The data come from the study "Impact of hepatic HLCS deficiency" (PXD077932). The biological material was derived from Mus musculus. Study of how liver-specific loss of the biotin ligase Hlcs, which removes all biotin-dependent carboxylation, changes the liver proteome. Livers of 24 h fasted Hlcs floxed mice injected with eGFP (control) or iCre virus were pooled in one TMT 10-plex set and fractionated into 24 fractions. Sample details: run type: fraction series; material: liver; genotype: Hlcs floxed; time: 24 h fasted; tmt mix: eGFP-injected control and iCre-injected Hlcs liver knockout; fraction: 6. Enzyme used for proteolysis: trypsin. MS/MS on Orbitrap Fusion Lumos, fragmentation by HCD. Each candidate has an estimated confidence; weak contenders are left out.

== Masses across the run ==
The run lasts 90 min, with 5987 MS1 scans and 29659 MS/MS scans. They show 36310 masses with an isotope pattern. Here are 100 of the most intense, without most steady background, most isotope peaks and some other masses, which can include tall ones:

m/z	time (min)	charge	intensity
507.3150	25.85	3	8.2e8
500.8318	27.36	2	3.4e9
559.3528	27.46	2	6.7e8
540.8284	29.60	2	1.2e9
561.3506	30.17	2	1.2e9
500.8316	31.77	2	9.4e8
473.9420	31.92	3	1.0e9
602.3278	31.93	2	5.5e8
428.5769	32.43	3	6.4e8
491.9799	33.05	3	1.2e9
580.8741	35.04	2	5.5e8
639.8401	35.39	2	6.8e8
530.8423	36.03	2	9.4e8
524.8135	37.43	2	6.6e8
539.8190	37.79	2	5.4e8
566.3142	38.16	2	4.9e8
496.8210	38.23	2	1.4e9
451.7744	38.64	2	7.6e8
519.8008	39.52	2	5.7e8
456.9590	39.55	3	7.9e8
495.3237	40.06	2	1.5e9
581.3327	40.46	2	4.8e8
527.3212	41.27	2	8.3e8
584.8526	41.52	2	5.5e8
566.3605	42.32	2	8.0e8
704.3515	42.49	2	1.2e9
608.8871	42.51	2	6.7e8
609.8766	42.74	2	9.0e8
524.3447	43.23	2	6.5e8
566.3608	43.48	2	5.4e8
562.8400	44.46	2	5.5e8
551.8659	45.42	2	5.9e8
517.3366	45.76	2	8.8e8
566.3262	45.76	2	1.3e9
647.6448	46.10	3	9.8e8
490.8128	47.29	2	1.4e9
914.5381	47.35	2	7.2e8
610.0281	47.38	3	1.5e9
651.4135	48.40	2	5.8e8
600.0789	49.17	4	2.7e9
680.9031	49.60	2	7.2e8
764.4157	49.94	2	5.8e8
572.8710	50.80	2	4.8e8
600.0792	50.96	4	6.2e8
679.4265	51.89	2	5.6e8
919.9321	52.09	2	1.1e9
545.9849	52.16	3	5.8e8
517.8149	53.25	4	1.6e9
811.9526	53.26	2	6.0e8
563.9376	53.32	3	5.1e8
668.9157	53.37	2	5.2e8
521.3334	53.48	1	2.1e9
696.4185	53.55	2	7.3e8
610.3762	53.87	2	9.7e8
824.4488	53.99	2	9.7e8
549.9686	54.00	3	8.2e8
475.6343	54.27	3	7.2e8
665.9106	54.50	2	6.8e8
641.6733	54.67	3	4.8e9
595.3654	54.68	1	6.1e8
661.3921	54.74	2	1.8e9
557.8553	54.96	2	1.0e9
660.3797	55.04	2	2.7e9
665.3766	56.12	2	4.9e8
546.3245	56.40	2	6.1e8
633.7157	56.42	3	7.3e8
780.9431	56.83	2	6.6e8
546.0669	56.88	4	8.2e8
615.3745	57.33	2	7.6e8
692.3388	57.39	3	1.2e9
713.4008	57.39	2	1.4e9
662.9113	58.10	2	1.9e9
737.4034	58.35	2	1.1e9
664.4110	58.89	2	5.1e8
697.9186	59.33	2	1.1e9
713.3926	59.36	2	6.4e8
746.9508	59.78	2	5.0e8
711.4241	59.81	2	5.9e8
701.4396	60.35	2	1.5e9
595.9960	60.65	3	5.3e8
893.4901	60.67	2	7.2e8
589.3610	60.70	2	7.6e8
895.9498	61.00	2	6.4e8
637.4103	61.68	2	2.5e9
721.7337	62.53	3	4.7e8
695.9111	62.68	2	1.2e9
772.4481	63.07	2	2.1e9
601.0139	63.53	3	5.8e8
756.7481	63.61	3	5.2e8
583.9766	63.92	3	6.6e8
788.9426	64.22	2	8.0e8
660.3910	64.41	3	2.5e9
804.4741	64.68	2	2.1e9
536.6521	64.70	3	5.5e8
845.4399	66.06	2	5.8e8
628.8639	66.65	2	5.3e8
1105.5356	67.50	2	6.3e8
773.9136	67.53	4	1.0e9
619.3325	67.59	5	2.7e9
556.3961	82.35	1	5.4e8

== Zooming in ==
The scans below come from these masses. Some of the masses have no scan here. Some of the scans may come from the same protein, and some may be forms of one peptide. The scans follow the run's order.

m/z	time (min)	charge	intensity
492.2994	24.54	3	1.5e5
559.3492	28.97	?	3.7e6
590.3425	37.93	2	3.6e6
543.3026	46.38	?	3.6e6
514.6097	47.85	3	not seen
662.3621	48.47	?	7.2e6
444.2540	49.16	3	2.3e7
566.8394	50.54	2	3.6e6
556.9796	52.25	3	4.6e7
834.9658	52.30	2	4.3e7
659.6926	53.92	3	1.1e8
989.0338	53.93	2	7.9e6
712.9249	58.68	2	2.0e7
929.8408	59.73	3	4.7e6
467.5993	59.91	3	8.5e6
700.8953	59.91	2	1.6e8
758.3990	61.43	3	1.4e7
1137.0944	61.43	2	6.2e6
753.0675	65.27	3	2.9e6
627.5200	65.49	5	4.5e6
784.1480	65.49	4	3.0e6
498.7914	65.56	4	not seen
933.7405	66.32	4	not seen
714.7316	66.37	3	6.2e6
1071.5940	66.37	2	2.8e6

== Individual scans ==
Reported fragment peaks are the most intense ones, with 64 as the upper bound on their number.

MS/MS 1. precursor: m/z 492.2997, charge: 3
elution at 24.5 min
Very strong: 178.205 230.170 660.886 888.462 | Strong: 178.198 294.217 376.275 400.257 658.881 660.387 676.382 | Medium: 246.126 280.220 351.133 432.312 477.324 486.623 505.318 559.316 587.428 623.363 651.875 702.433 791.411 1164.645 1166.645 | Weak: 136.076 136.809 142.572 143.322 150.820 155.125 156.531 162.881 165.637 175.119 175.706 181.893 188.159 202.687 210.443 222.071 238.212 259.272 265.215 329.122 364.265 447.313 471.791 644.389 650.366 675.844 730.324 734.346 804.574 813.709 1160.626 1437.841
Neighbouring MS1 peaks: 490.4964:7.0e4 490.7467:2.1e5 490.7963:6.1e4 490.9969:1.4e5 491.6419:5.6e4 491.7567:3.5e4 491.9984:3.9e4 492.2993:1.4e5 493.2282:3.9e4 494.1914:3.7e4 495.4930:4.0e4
Plausible peptides:
#1 (tmt)-K(tmt)PDGNEK(tmt)	98%
Protein: Biorientation of chromosomes in cell division protein 1-like 1 (Bod1l, E9Q6J5)
Peak labels: cleaved tag (230.170); b1²⁺ (294.217); y1 (376.275); b3²⁺ (400.257); parent-NH3³⁺ (486.623); y2 (505.318); b1 (587.428); y4 (676.382); y5 (791.411); y6 (888.462)

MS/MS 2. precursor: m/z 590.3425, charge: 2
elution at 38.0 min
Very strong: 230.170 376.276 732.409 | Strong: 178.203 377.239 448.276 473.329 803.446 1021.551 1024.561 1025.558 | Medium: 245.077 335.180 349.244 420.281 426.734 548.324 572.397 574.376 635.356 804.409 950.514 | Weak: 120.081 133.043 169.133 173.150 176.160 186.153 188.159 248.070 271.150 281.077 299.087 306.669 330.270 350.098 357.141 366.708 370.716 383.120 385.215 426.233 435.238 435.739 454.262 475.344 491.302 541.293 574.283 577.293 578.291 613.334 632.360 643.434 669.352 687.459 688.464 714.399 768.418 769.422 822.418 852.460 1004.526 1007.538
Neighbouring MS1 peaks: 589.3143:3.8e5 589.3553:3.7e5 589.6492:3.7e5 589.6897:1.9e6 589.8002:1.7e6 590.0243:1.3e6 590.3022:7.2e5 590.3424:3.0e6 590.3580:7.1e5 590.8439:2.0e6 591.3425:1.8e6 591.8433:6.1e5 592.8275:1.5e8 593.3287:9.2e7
Plausible peptides:
#1 (tmt)-FAPSGDK(tmt)	99%
Protein: Protein disulfide-isomerase A4 (Pdia4, P08003)
Peak labels: imm(F) (120.081); cleaved tag (230.170); a1 (349.244); PSGD internal (357.141); y5²⁺ (366.708); y1 (376.276); b1 (377.239); a2 (420.281); b2 (448.276); y2 (491.302); y3 (548.324); b4 (632.360); y4 (635.356); y5-H2O (714.399); y5 (732.409); y6 (803.446); b6 (804.409)

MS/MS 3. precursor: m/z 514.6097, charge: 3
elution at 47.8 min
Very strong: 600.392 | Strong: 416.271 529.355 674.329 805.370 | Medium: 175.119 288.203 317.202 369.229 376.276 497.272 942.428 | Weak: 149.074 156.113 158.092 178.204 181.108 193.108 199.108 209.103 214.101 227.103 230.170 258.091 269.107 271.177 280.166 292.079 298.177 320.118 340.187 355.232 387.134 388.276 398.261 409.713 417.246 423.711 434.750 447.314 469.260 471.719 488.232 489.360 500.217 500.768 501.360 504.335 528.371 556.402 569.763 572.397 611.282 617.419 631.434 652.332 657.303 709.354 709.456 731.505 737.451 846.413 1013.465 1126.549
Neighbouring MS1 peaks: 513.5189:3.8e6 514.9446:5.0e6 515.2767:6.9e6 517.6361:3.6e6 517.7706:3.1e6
Plausible peptides:
#1 (tmt)-SVIAHMC(cam)PEIR	99%
Protein: UDP-glucose 6-dehydrogenase (Ugdh, O70475)
Peak labels: y1-NH3 (158.092); y1 (175.119); AH-CO internal (181.108); PE-CO internal (199.108); AH internal (209.103); PE internal (227.103); cleaved tag (230.170); C(cam)P internal (258.091); HM internal (269.107); y2-NH3 (271.177); y2 (288.203); MC(cam) internal (292.079); b1 (317.202); PEI internal (340.187); b5²⁺ (369.229); C(cam)PE internal (387.134); a2 (388.276); b2-H2O (398.261); b2 (416.271); y3 (417.246); b6²⁺ (434.750); y7²⁺ (471.719); y4-NH3 (497.272); C(cam)PEI internal (500.217); a3 (501.360); b3 (529.355); a4 (572.397); b4 (600.392); y5-NH3 (657.303); y5 (674.329); a5 (709.456); b5 (737.451); y6 (805.370); y7 (942.428); y8 (1013.465); y9 (1126.549)

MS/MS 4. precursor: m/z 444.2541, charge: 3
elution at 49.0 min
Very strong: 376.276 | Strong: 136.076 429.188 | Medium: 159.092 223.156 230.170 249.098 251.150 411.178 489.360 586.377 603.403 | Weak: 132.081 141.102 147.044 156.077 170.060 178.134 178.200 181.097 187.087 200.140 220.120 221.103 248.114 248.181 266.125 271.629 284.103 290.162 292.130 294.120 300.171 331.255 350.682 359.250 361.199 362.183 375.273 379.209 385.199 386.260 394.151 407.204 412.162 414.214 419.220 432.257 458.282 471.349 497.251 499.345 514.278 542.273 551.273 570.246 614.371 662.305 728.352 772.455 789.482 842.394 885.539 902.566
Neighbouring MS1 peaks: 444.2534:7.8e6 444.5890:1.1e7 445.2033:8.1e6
Plausible peptides:
#1 YQHLWNIK(tmt)	99%
Protein: Glutathione S-transferase kappa 1 (Gstk1, Q9DCM2)
Peak labels: imm(Y) (136.076); imm(W) (159.092); HL-CO internal (223.156); cleaved tag (230.170); HL internal (251.150); QH internal (266.125); b2 (292.130); LW internal (300.171); y1-NH3 (359.250); y1 (376.276); QHL internal (379.209); b3-H2O (411.178); b3-NH3 (412.162); LWN internal (414.214); b3 (429.188); y2-H2O (471.349); y2 (489.360); a4 (514.278); b4 (542.273); HLWN internal (551.273); y3-NH3 (586.377); y3 (603.403); b5 (728.352); y4-NH3 (772.455); y4 (789.482); b6 (842.394); y5-NH3 (885.539); y5 (902.566)

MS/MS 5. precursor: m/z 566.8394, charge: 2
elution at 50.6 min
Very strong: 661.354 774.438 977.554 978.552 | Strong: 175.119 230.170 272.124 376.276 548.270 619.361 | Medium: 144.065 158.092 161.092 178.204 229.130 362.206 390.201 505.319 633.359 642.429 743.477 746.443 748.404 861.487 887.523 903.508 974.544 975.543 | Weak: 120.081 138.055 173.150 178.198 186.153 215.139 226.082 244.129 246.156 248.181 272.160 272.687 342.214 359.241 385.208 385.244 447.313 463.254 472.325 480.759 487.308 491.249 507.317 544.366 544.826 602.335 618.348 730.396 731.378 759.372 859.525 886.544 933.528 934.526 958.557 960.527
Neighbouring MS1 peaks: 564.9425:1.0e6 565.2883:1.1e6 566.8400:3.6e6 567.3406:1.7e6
Plausible peptides:
#1 (tmt)-C(cam)TGLLLAR	99%
Protein: Large ribosomal subunit protein uL18 (Rpl5, P47962)
Peak labels: y1-NH3 (158.092); y1 (175.119); y2-NH3 (229.130); cleaved tag (230.170); y2 (246.156); TGL internal (272.160); y3-NH3 (342.214); y3 (359.241); a1 (362.206); TGLL internal (385.244); b1 (390.201); a2 (463.254); y4 (472.325); b2 (491.249); b3 (548.270); a4 (633.359); y6 (642.429); b4 (661.354); y7 (743.477); a5 (746.443); b5 (774.438); a6 (859.525); b6 (887.523); b7 (958.557)

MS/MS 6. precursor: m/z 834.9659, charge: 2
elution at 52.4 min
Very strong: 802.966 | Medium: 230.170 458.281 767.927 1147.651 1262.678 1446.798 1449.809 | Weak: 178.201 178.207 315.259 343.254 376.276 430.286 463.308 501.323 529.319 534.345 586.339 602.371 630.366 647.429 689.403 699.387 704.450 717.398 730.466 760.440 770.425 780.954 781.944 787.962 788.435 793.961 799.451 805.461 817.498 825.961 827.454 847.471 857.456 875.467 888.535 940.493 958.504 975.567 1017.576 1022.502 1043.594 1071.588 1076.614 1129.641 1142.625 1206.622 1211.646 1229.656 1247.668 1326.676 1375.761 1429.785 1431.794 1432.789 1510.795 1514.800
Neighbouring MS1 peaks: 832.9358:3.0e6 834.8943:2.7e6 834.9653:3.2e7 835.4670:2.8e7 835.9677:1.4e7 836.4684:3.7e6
Plausible peptides:
#1 (tmt)-IDATSASM(ox)LASK(tmt)	99%
Protein: Protein disulfide-isomerase A4 (Pdia4, P08003)
Peak labels: cleaved tag (230.170); a1 (315.259); b1 (343.254); y1 (376.276); a2 (430.286); b2 (458.281); y2 (463.308); a3 (501.323); b3 (529.319); y3 (534.345); a4 (602.371); b4 (630.366); y4 (647.429); a5 (689.403); b5-H2O (699.387); b5 (717.398); y5-CH4SO (730.466); a6 (760.440); b6-H2O (770.425); b6 (788.435); parent-CH4SO²⁺ (802.966); y6-CH4SO (817.498); parent-H2O²⁺ (825.961); a7 (847.471); b7-H2O (857.456); b7 (875.467); y7-CH4SO (888.535); b8-CH4SO (958.504); y8-CH4SO (975.567); b8 (1022.502); b9-CH4SO (1071.588); y9-CH4SO (1076.614); b10-CH4SO (1142.625); y10-CH4SO (1147.651); b10 (1206.622); y10 (1211.646); b11-CH4SO (1229.656); y11-CH4SO (1262.678); y11 (1326.676)

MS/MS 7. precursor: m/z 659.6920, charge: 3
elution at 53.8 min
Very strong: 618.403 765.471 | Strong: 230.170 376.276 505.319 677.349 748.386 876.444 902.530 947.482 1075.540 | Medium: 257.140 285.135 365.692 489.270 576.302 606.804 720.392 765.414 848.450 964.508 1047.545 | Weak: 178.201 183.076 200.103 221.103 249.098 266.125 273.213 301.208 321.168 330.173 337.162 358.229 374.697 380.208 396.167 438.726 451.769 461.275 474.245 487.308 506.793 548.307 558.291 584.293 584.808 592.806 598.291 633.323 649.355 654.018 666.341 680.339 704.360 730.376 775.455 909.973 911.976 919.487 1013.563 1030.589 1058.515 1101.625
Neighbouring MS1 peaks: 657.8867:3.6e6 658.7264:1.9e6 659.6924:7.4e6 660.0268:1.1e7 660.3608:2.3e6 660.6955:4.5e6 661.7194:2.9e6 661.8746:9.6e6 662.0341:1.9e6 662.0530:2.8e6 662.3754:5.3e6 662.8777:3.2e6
Plausible peptides:
#1 (tmt)-AGMSTAQAQHFLEK(tmt)	99%
Protein: Glutathione S-transferase kappa 1 (Gstk1, Q9DCM2)
Peak labels: AQ internal (200.103); cleaved tag (230.170); HF-CO internal (257.140); QH internal (266.125); a1 (273.213); HF internal (285.135); b1 (301.208); AQH internal (337.162); b2 (358.229); y1 (376.276); y5²⁺ (451.769); a3 (461.275); y2-H2O (487.308); b3 (489.270); y2 (505.319); y6-H2O²⁺ (506.793); a4 (548.307); b4-H2O (558.291); b4 (576.302); b10-NH3²⁺ (598.291); b10²⁺ (606.804); y3 (618.403); a5 (649.355); parent-NH3³⁺ (654.018); b5 (677.349); b11²⁺ (680.339); a6 (720.392); b6-H2O (730.376); b6 (748.386); y4 (765.471); a7 (848.450); b7 (876.444); y5 (902.530); a8 (919.487); b8 (947.482); y6-NH3 (1013.563); y6 (1030.589); a9 (1047.545); b9-NH3 (1058.515); b9 (1075.540); y7 (1101.625)

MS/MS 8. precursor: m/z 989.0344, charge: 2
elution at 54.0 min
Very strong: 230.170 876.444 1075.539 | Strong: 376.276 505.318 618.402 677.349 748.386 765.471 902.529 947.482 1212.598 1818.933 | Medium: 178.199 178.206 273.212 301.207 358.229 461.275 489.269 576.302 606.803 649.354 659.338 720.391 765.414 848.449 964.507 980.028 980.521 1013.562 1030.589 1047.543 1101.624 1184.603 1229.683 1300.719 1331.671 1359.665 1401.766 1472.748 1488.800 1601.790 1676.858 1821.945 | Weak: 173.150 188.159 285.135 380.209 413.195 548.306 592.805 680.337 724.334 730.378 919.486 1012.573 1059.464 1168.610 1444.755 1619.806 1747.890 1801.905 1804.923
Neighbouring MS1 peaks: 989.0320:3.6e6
The same neutral mass as scan 7, in a different charge state and at about the same time. Recurring here: that scan's b11²⁺, y1, y2, y3, y4, y5, y6 and y7.
Plausible peptides:
#1 (tmt)-AGMSTAQAQHFLEK(tmt)	99%
Protein: Glutathione S-transferase kappa 1 (Gstk1, Q9DCM2)
Peak labels: cleaved tag (230.170); a1 (273.212); HF internal (285.135); b1 (301.207); b2 (358.229); y1 (376.276); QHF internal (413.195); a3 (461.275); b3 (489.269); y2 (505.318); a4 (548.306); b4 (576.302); b10²⁺ (606.803); y3 (618.402); a5 (649.354); b5-H2O (659.338); b5 (677.349); b11²⁺ (680.337); a6 (720.391); b6-H2O (730.378); b6 (748.386); y4 (765.471); a7 (848.449); b7 (876.444); y5 (902.529); a8 (919.486); b8 (947.482); parent-H2O²⁺ (980.028); parent-NH3²⁺ (980.521); y6-H2O (1012.573); y6-NH3 (1013.562); y6 (1030.589); a9 (1047.543); b9 (1075.539); y7 (1101.624); a10 (1184.603); b10 (1212.598); y8 (1229.683); y9 (1300.719); a11 (1331.671); b11 (1359.665); y10 (1401.766); a12 (1444.755); b12 (1472.748); y11 (1488.800); b13 (1601.790); y13 (1676.858)

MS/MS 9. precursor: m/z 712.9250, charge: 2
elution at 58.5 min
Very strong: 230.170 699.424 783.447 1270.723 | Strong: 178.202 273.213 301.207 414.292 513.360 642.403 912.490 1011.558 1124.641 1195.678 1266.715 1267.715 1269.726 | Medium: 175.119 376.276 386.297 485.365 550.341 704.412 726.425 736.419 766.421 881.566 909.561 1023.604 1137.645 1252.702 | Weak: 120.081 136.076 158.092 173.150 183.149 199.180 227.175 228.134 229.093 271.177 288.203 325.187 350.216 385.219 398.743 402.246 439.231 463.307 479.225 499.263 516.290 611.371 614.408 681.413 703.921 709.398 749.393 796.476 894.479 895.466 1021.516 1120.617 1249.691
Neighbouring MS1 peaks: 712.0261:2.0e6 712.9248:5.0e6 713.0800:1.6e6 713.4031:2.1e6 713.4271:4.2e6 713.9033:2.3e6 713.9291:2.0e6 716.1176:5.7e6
Plausible peptides:
#1 (tmt)-ALVEGPLNNLR	99%
Protein: Regulator of nonsense transcripts 1 (Upf1, Q9EPU0)
Peak labels: y1-NH3 (158.092); y1 (175.119); LN internal (228.134); NN internal (229.093); cleaved tag (230.170); y2-NH3 (271.177); a1 (273.213); y2 (288.203); b1 (301.207); PLN internal (325.187); y3-NH3 (385.219); a2 (386.297); y3 (402.246); b2 (414.292); PLNN internal (439.231); a3 (485.365); y4-NH3 (499.263); b3 (513.360); y4 (516.290); a4 (614.408); b4 (642.403); b5-H2O (681.413); b5 (699.424); parent-H2O²⁺ (703.921); parent-NH3²⁺ (704.412); y6-NH3 (709.398); y6 (726.425); y7-NH3 (766.421); y7 (783.447); b6 (796.476); a7 (881.566); y8-H2O (894.479); y8-NH3 (895.466); b7 (909.561); y8 (912.490); y9 (1011.558); b8 (1023.604); b9-NH3 (1120.617); y10 (1124.641); b9 (1137.645)

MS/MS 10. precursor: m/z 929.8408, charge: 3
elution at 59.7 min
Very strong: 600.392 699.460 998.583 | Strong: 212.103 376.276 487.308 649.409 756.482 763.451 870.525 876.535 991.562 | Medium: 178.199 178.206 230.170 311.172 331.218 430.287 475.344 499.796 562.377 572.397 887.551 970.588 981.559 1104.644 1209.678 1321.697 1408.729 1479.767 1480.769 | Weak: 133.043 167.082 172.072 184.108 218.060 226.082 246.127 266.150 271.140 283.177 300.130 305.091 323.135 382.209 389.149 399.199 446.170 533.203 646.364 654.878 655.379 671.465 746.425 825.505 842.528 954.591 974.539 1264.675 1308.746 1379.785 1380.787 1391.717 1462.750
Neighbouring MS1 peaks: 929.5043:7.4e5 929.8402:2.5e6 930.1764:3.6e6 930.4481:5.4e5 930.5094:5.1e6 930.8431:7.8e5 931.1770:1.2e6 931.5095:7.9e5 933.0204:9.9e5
Plausible peptides:
#1 (tmt)-TVGIVGNQPNVASGC(cam)LDINSSVK(tmt)	99%
Protein: Propionyl-CoA carboxylase beta chain, mitochondrial (Pccb, Q99MN9)
Peak labels: imm(C(cam)) (133.043); GN internal (172.072); PN-CO internal (184.108); PN internal (212.103); GC(cam) internal (218.060); cleaved tag (230.170); VGN internal (271.140); GNQ internal (300.130); SGC(cam) internal (305.091); PNV internal (311.172); b1 (331.218); y1 (376.276); PNVA internal (382.209); C(cam)LD internal (389.149); VGNQ internal (399.199); b2 (430.287); GC(cam)LD internal (446.170); y2 (475.344); b3 (487.308); y3 (562.377); a4 (572.397); b4 (600.392); y4 (649.409); a5 (671.465); b5 (699.460); y5-NH3 (746.425); b6 (756.482); y5 (763.451); a7 (842.528); b7 (870.525); y6 (876.535); a8 (970.588); y7-NH3 (974.539); b8-NH3 (981.559); y7 (991.562); b8 (998.583); y8 (1104.644); b10 (1209.678); y9 (1264.675); b11 (1308.746); y10 (1321.697); b12 (1379.785); b12 13C (1380.787); y11 (1408.729); y12-NH3 (1462.750); y12 (1479.767); y12 13C (1480.769)

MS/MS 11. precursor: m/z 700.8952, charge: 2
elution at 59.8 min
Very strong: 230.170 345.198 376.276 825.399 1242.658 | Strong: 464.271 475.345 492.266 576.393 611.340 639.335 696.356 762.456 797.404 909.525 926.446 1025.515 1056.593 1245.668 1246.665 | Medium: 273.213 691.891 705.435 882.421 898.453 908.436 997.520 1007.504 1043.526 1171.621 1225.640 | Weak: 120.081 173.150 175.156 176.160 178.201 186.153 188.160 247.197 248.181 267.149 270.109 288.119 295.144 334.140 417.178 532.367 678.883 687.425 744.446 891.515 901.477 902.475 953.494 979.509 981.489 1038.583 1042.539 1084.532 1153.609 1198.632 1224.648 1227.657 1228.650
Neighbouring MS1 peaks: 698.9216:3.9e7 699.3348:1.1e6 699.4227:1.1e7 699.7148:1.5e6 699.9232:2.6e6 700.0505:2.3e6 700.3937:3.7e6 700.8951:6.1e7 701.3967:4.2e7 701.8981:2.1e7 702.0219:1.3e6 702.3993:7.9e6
Plausible peptides:
#1 (tmt)-DFFGETVK(tmt)	99%
Protein: Glutathione S-transferase kappa 1 (Gstk1, Q9DCM2)
Peak labels: imm(F) (120.081); cleaved tag (230.170); FF-CO internal (267.149); GET-H2O internal (270.109); GET internal (288.119); FF internal (295.144); FGE internal (334.140); b1 (345.198); y1 (376.276); a2 (464.271); y2 (475.345); b2 (492.266); y3 (576.393); a3 (611.340); b3 (639.335); y4-H2O (687.425); parent-H2O²⁺ (691.891); b4 (696.356); y4 (705.435); y5-H2O (744.446); y5 (762.456); a5 (797.404); b5 (825.399); y6-H2O (891.515); a6 (898.453); b6-H2O (908.436); y6 (909.525); b6 (926.446); a7 (997.520); b7-H2O (1007.504); b7 (1025.515); y7-H2O (1038.583); y7 (1056.593)

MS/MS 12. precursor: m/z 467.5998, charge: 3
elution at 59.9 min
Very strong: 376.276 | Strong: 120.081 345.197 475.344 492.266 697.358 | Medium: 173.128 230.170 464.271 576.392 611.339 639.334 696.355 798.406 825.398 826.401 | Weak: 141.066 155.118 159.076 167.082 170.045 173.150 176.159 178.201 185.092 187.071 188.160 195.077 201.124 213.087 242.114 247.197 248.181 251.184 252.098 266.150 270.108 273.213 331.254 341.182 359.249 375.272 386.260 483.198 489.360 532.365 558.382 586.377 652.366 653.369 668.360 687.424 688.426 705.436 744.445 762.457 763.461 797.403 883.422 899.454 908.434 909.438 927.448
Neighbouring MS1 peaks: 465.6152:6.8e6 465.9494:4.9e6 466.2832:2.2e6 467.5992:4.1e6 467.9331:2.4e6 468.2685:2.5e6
Same neutral mass as scan 11, at another charge and at about the same time. The peaks in common include that scan's b3, b4, b5, y1, y2, y3, y4 and y5.
Plausible peptides:
#1 (tmt)-DFFGETVK(tmt)	99%
Protein: Glutathione S-transferase kappa 1 (Gstk1, Q9DCM2)
Peak labels: imm(F) (120.081); GE-CO internal (159.076); TV-CO internal (173.128); GE internal (187.071); TV internal (201.124); cleaved tag (230.170); b1 (345.197); y1-NH3 (359.249); y1 (376.276); a2 (464.271); y2 (475.344); b2 (492.266); y3-H2O (558.382); y3 (576.392); a3 (611.339); b3 (639.334); a4 (668.360); y4-H2O (687.424); b4 (696.355); y4 (705.436); y5-H2O (744.445); y5 (762.457); a5 (797.403); b5 (825.398); b6-H2O (908.434)

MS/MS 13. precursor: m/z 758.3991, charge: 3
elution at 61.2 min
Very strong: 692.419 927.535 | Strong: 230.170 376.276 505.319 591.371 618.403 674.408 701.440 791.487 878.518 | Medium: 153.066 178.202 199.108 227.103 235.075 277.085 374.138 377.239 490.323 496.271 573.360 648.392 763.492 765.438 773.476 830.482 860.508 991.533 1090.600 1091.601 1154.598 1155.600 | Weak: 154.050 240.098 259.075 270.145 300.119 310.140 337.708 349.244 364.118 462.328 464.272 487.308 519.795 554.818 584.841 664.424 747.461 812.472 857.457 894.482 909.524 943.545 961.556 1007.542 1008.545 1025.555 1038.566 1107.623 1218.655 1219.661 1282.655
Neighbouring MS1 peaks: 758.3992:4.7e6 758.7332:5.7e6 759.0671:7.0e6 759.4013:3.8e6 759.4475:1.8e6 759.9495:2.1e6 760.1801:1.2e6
Plausible peptides:
#1 (tmt)-FLTTVSM(ox)EQPEM(ox)LEK(tmt)	99%
Protein: Glutathione S-transferase kappa 1 (Gstk1, Q9DCM2)
Peak labels: PE-CO internal (199.108); PE internal (227.103); cleaved tag (230.170); SM(ox) internal (235.075); M(ox)E-H2O internal (259.075); M(ox)E internal (277.085); a1 (349.244); SM(ox)E internal (364.118); PEM(ox) internal (374.138); y1 (376.276); b1 (377.239); a2 (462.328); y6-CH4SO²⁺ (464.272); y2-H2O (487.308); b2 (490.323); y6²⁺ (496.271); y2 (505.319); b3-H2O (573.360); b3 (591.371); y3 (618.403); a4 (664.424); b4-H2O (674.408); b4 (692.419); y4-CH4SO (701.440); a5 (763.492); y4 (765.438); b5-H2O (773.476); b5 (791.487); y5-CH4SO (830.482); b6-H2O (860.508); b6 (878.518); y5 (894.482); y6-CH4SO (927.535); b7-CH4SO (961.556); y6 (991.533); b7-H2O (1007.542); b7-H2O 13C (1008.545); b7 (1025.555); b8-CH4SO (1090.600); b8-CH4SO 13C (1091.601); b8 (1154.598); b8 13C (1155.600); b9-CH4SO (1218.655); b9-CH4SO 13C (1219.661); b9 (1282.655)

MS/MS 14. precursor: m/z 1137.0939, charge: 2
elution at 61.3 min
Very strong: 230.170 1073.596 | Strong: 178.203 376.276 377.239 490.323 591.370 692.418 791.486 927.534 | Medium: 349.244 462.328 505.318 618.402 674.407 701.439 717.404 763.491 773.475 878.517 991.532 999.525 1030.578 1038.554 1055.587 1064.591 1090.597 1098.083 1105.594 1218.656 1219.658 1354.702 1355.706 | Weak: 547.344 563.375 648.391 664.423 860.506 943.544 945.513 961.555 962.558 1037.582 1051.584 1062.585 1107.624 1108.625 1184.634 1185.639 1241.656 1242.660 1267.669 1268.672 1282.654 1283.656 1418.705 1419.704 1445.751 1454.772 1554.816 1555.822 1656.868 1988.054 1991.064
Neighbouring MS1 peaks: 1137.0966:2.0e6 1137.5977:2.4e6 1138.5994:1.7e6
The same neutral mass as scan 13, in a different charge state and at about the same time. The peaks in common include that scan's b4, b5, b6, b9, y1, y2, y3 and y6.
Plausible peptides:
#1 (tmt)-FLTTVSM(ox)EQPEM(ox)LEK(tmt)	99%
Protein: Glutathione S-transferase kappa 1 (Gstk1, Q9DCM2)
Peak labels: cleaved tag (230.170); a1 (349.244); y1 (376.276); b1 (377.239); a2 (462.328); b2 (490.323); y2 (505.318); a3 (563.375); b3 (591.370); y3 (618.402); a4 (664.423); b4-H2O (674.407); b4 (692.418); y4-CH4SO (701.439); a5 (763.491); b5-H2O (773.475); b5 (791.486); b6-H2O (860.506); b6 (878.517); y6-CH4SO (927.534); b7-CH4SO (961.555); b7-CH4SO 13C (962.558); y6 (991.532); y7-CH4SO (1055.587); b8-CH4SO (1090.597); y8-CH4SO (1184.634); y8-CH4SO 13C (1185.639); b9-CH4SO (1218.656); b9-CH4SO 13C (1219.658); b9 (1282.654); b9 13C (1283.656); y10-CH4SO (1418.705); y10-CH4SO 13C (1419.704)

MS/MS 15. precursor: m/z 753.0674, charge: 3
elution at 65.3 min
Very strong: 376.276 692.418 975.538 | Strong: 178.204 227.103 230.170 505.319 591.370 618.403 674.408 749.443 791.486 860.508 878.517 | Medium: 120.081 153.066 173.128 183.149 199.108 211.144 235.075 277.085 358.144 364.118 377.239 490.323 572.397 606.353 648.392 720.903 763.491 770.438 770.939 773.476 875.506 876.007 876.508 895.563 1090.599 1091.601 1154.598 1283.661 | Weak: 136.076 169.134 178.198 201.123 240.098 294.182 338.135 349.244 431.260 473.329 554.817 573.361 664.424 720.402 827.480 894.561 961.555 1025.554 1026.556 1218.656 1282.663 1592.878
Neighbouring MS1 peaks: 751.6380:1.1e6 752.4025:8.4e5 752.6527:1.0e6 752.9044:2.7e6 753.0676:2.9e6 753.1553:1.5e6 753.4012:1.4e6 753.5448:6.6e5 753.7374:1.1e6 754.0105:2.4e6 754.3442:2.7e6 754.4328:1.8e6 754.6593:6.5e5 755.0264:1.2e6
Compared with scan 14, this peptide measures about 15.99 Da lighter. Recurring here: scan 14's b3, b4, b5, b6, b9, y1, y2 and y3. Shifted by that mass: that scan's y6 to 975.538.
Plausible peptides:
#1 (tmt)-FLTTVSM(ox)EQPEMLEK(tmt)	99%
Protein: Glutathione S-transferase kappa 1 (Gstk1, Q9DCM2)
Peak labels: imm(F) (120.081); TV-CO internal (173.128); PE-CO internal (199.108); TV internal (201.123); PE internal (227.103); cleaved tag (230.170); SM(ox) internal (235.075); M(ox)E internal (277.085); a1 (349.244); PEM internal (358.144); SM(ox)E internal (364.118); y1 (376.276); b1 (377.239); b2 (490.323); y2 (505.319); b3-H2O (573.361); b3 (591.370); y3 (618.403); a4 (664.424); b4-H2O (674.408); b4 (692.418); y4 (749.443); a5 (763.491); b5-H2O (773.476); b5 (791.486); b6-H2O (860.508); b6 (878.517); b7-CH4SO (961.555); y6 (975.538); b7 (1025.554); b7 13C (1026.556); b8-CH4SO (1090.599); b8-CH4SO 13C (1091.601); b8 (1154.598); b9-CH4SO (1218.656); b9 (1282.663); b9 13C (1283.661)

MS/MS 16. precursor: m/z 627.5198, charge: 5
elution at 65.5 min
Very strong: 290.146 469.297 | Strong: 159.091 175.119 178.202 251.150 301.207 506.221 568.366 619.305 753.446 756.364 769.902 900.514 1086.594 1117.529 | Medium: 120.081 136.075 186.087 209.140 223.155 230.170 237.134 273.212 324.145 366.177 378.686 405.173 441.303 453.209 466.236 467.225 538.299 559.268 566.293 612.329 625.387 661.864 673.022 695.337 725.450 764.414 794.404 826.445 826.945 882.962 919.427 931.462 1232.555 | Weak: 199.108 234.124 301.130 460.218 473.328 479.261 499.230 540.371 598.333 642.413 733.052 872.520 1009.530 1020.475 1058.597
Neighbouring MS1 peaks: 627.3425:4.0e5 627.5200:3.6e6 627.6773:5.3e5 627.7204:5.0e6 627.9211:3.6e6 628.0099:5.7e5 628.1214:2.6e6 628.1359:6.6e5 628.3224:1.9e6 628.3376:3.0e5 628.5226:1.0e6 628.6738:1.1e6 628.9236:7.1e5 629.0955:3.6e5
Plausible peptides:
#1 (tmt)-APAVGQFWHVTDLHLDPTYHITDDR	99%
Protein: Cyclic GMP-AMP phosphodiesterase SMPDL3A (Smpdl3a, P70158)
Peak labels: imm(F) (120.081); imm(Y) (136.075); imm(W) (159.091); y1 (175.119); GQ internal (186.087); PT internal (199.108); HV-CO internal (209.140); LH-CO internal (223.155); cleaved tag (230.170); HV internal (237.134); LH internal (251.150); a1 (273.212); y2 (290.146); YH internal (301.130); b1 (301.207); WH internal (324.145); DLH internal (366.177); y6²⁺ (378.686); y3 (405.173); a3 (441.303); HVTD internal (453.209); y7²⁺ (460.218); TDLH internal (467.225); b3 (469.297); DLHL internal (479.261); PTYH internal (499.230); y4 (506.221); a4 (540.371); y9²⁺ (559.268); b4 (568.366); b9²⁺ (612.329); y5 (619.305); b5 (625.387); b10²⁺ (661.864); b16³⁺ (673.022); a6 (725.450); b6 (753.446); y6 (756.364); b12²⁺ (769.902); b13²⁺ (826.445); b13²⁺ 13C (826.945); a7 (872.520); b7 (900.514); y7 (919.427); y8 (1020.475); a8 (1058.597); b8 (1086.594); y9 (1117.529); y10 (1232.555)

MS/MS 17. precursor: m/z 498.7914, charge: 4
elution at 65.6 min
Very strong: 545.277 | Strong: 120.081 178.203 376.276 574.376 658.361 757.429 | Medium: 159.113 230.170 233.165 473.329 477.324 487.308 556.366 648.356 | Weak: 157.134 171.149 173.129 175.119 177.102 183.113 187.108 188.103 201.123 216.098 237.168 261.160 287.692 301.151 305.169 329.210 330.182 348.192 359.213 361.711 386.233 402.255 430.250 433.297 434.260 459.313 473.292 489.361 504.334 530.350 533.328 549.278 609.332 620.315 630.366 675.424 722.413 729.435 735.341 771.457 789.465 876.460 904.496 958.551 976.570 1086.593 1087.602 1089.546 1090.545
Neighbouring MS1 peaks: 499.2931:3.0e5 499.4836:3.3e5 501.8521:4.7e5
Plausible peptides:
#1 (tmt)-EADLVFISVNTPTK(tmt)	99%
Protein: UDP-glucose 6-dehydrogenase (Ugdh, O70475)
Peak labels: imm(F) (120.081); SV-CO internal (159.113); IS-CO internal (173.129); IS-H2O internal (183.113); SV internal (187.108); NT-CO internal (188.103); IS internal (201.123); NT internal (216.098); cleaved tag (230.170); FI-CO internal (233.165); FI internal (261.160); y3²⁺ (287.692); SVN internal (301.151); y4-H2O²⁺ (329.210); FIS-H2O internal (330.182); FIS internal (348.192); b1 (359.213); y1 (376.276); y5-H2O²⁺ (386.233); a2 (402.255); b2 (430.250); y2-H2O (459.313); y2 (477.324); b3 (545.277); y3-H2O (556.366); y3 (574.376); a4 (630.366); b4 (658.361); y4 (675.424); a5 (729.435); b5 (757.429); y5-H2O (771.457); y5 (789.465); b6 (904.496); b8-H2O (1086.593); b8-H2O 13C (1087.602)

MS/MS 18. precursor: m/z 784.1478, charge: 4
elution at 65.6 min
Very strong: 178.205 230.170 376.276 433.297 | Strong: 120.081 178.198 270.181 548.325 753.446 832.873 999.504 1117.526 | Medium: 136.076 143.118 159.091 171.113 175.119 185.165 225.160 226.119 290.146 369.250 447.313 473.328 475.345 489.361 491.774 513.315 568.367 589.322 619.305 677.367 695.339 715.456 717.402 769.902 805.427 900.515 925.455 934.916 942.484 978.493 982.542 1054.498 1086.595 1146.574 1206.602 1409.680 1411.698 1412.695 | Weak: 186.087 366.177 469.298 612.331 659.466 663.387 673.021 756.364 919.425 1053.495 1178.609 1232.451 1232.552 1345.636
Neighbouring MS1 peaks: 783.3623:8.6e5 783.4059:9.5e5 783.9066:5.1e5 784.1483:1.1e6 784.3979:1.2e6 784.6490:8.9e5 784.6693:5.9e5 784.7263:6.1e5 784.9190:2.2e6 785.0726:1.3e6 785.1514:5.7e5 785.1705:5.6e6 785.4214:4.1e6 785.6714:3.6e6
Same neutral mass as scan 16, at another charge and at about the same time. Shared peaks include that scan's b16³⁺, y1, y2, y5, y6, y7, y9 and y10.
Plausible peptides:
#1 (tmt)-APAVGQFWHVTDLHLDPTYHITDDR	99%
Protein: Cyclic GMP-AMP phosphodiesterase SMPDL3A (Smpdl3a, P70158)
Peak labels: imm(F) (120.081); imm(Y) (136.076); imm(W) (159.091); y1 (175.119); cleaved tag (230.170); y2 (290.146); DLH internal (366.177); b3 (469.298); b4 (568.367); b9²⁺ (612.331); y5 (619.305); b16³⁺ (673.021); b6 (753.446); y6 (756.364); b12²⁺ (769.902); b7 (900.515); y7 (919.425); b8 (1086.595); y9 (1117.526); y10 (1232.552); y11 (1345.636)

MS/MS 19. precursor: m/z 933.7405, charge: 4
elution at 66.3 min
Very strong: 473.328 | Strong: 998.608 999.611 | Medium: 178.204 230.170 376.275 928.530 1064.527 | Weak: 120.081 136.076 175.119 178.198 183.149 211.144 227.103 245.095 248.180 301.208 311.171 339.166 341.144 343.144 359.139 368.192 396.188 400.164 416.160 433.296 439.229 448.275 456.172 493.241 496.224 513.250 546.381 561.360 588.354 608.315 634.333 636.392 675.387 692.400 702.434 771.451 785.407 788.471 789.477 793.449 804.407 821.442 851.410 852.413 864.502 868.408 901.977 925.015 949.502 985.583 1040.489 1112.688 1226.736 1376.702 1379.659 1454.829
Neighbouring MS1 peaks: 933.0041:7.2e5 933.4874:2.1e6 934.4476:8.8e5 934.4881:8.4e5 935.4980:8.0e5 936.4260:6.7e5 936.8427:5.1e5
Plausible peptides:
#1 (tmt)-AFLMEQDPENDFLVTSHIHLHVPEGATPK(tmt) as its M+1 isotope	90%
Protein: Lon protease homolog, mitochondrial (Lonp1, Q8CGK3)
Peak labels: imm(F) (120.081); PE internal (227.103); cleaved tag (230.170); b1 (301.208); QDP internal (341.144); y1 (376.275); TSHI internal (439.229); b2 (448.275); DPEN internal (456.172); y2 (473.328); b3 (561.360); b4 (692.400); y5 (702.434); a5 (793.449); b5 (821.442); y7 (928.530); b6 (949.502); b7 (1064.527)

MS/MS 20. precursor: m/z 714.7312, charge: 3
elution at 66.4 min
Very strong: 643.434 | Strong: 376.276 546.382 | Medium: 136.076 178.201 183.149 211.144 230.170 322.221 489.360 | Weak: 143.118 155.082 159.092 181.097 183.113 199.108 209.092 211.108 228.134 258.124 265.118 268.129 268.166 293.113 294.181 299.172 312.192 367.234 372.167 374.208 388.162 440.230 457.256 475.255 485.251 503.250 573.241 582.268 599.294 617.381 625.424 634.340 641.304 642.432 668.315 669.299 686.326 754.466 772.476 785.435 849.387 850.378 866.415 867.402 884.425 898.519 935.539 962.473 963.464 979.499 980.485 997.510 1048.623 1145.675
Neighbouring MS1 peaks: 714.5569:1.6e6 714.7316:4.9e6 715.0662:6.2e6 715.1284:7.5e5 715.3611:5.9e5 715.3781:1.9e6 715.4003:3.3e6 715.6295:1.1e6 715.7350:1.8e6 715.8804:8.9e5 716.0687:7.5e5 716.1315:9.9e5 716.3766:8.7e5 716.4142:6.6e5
Plausible peptides:
#1 INAWNSPTLPIYEPGLK(tmt)	99%
Protein: UDP-glucose 6-dehydrogenase (Ugdh, O70475)
Peak labels: imm(Y) (136.076); PG internal (155.082); imm(W) (159.092); PT-H2O internal (181.097); LP-CO internal (183.149); PT internal (199.108); b2-NH3 (211.108); LP internal (211.144); b2 (228.134); cleaved tag (230.170); AW internal (258.124); YE-CO internal (265.118); PGL internal (268.166); YE internal (293.113); PTL-H2O internal (294.181); b3 (299.172); PTL internal (312.192); y4²⁺ (322.221); NAW internal (372.167); PIY internal (374.208); y1 (376.276); WNS internal (388.162); a4 (457.256); b4 (485.251); y2 (489.360); PIYE internal (503.250); y3 (546.382); b5-NH3 (582.268); b5 (599.294); y4-H2O (625.424); y4 (643.434); b6-H2O (668.315); b6-NH3 (669.299); b6 (686.326); y5-H2O (754.466); y5 (772.476); b8-H2O (866.415); b8-NH3 (867.402); b8 (884.425); y6 (935.539); b9-H2O (979.499); b9-NH3 (980.485); b9 (997.510); y7 (1048.623); y8 (1145.675)

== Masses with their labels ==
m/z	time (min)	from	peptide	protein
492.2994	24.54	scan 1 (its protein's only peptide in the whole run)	(tmt)-K(tmt)PDGNEK(tmt)	Bod1l (rests on one peptide)
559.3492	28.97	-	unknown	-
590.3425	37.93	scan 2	(tmt)-FAPSGDK(tmt)	Pdia4
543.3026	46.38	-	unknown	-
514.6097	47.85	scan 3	(tmt)-SVIAHMC(cam)PEIR	Ugdh
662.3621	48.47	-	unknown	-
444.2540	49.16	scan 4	YQHLWNIK(tmt)	Gstk1
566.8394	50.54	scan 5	(tmt)-C(cam)TGLLLAR	Rpl5
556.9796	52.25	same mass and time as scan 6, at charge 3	(tmt)-IDATSASM(ox)LASK(tmt)	Pdia4
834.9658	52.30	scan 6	(tmt)-IDATSASM(ox)LASK(tmt)	Pdia4
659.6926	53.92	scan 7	(tmt)-AGMSTAQAQHFLEK(tmt)	Gstk1
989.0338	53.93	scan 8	(tmt)-AGMSTAQAQHFLEK(tmt)	Gstk1
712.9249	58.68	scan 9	(tmt)-ALVEGPLNNLR	Upf1
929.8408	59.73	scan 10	(tmt)-TVGIVGNQPNVASGC(cam)LDINSSVK(tmt)	Pccb
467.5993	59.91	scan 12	(tmt)-DFFGETVK(tmt)	Gstk1
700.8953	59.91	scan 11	(tmt)-DFFGETVK(tmt)	Gstk1
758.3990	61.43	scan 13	(tmt)-FLTTVSM(ox)EQPEM(ox)LEK(tmt)	Gstk1
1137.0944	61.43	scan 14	(tmt)-FLTTVSM(ox)EQPEM(ox)LEK(tmt)	Gstk1
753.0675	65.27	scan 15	(tmt)-FLTTVSM(ox)EQPEMLEK(tmt)	Gstk1
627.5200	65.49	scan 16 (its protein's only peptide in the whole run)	(tmt)-APAVGQFWHVTDLHLDPTYHITDDR	Smpdl3a (rests on one peptide)
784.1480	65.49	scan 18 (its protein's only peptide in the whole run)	(tmt)-APAVGQFWHVTDLHLDPTYHITDDR	Smpdl3a (rests on one peptide)
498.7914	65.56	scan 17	(tmt)-EADLVFISVNTPTK(tmt)	Ugdh
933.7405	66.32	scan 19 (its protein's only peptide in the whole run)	(tmt)-AFLMEQDPENDFLVTSHIHLHVPEGATPK(tmt) as its M+1 isotope	Lonp1 (rests on one peptide)
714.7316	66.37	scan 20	INAWNSPTLPIYEPGLK(tmt)	Ugdh
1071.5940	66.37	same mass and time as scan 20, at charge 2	INAWNSPTLPIYEPGLK(tmt)	Ugdh

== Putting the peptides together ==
- Scans 2 and 6: 2 peptides of Protein disulfide-isomerase A4 (Pdia4, P08003). These scans cover residues 113-124 and 598-604 of its 638 residues.
- Scans 3, 17 and 20: 3 peptides of UDP-glucose 6-dehydrogenase (Ugdh, O70475). These scans cover residues 21-31, 42-58 and 81-94 of its 493 residues.
- Scans 4, 7, 8, 11, 12, 13, 14 and 15: 4 peptides of Glutathione S-transferase kappa 1 (Gstk1, Q9DCM2). These scans cover residues 29-36, 86-93, 102-116 and 145-158 of its 226 residues.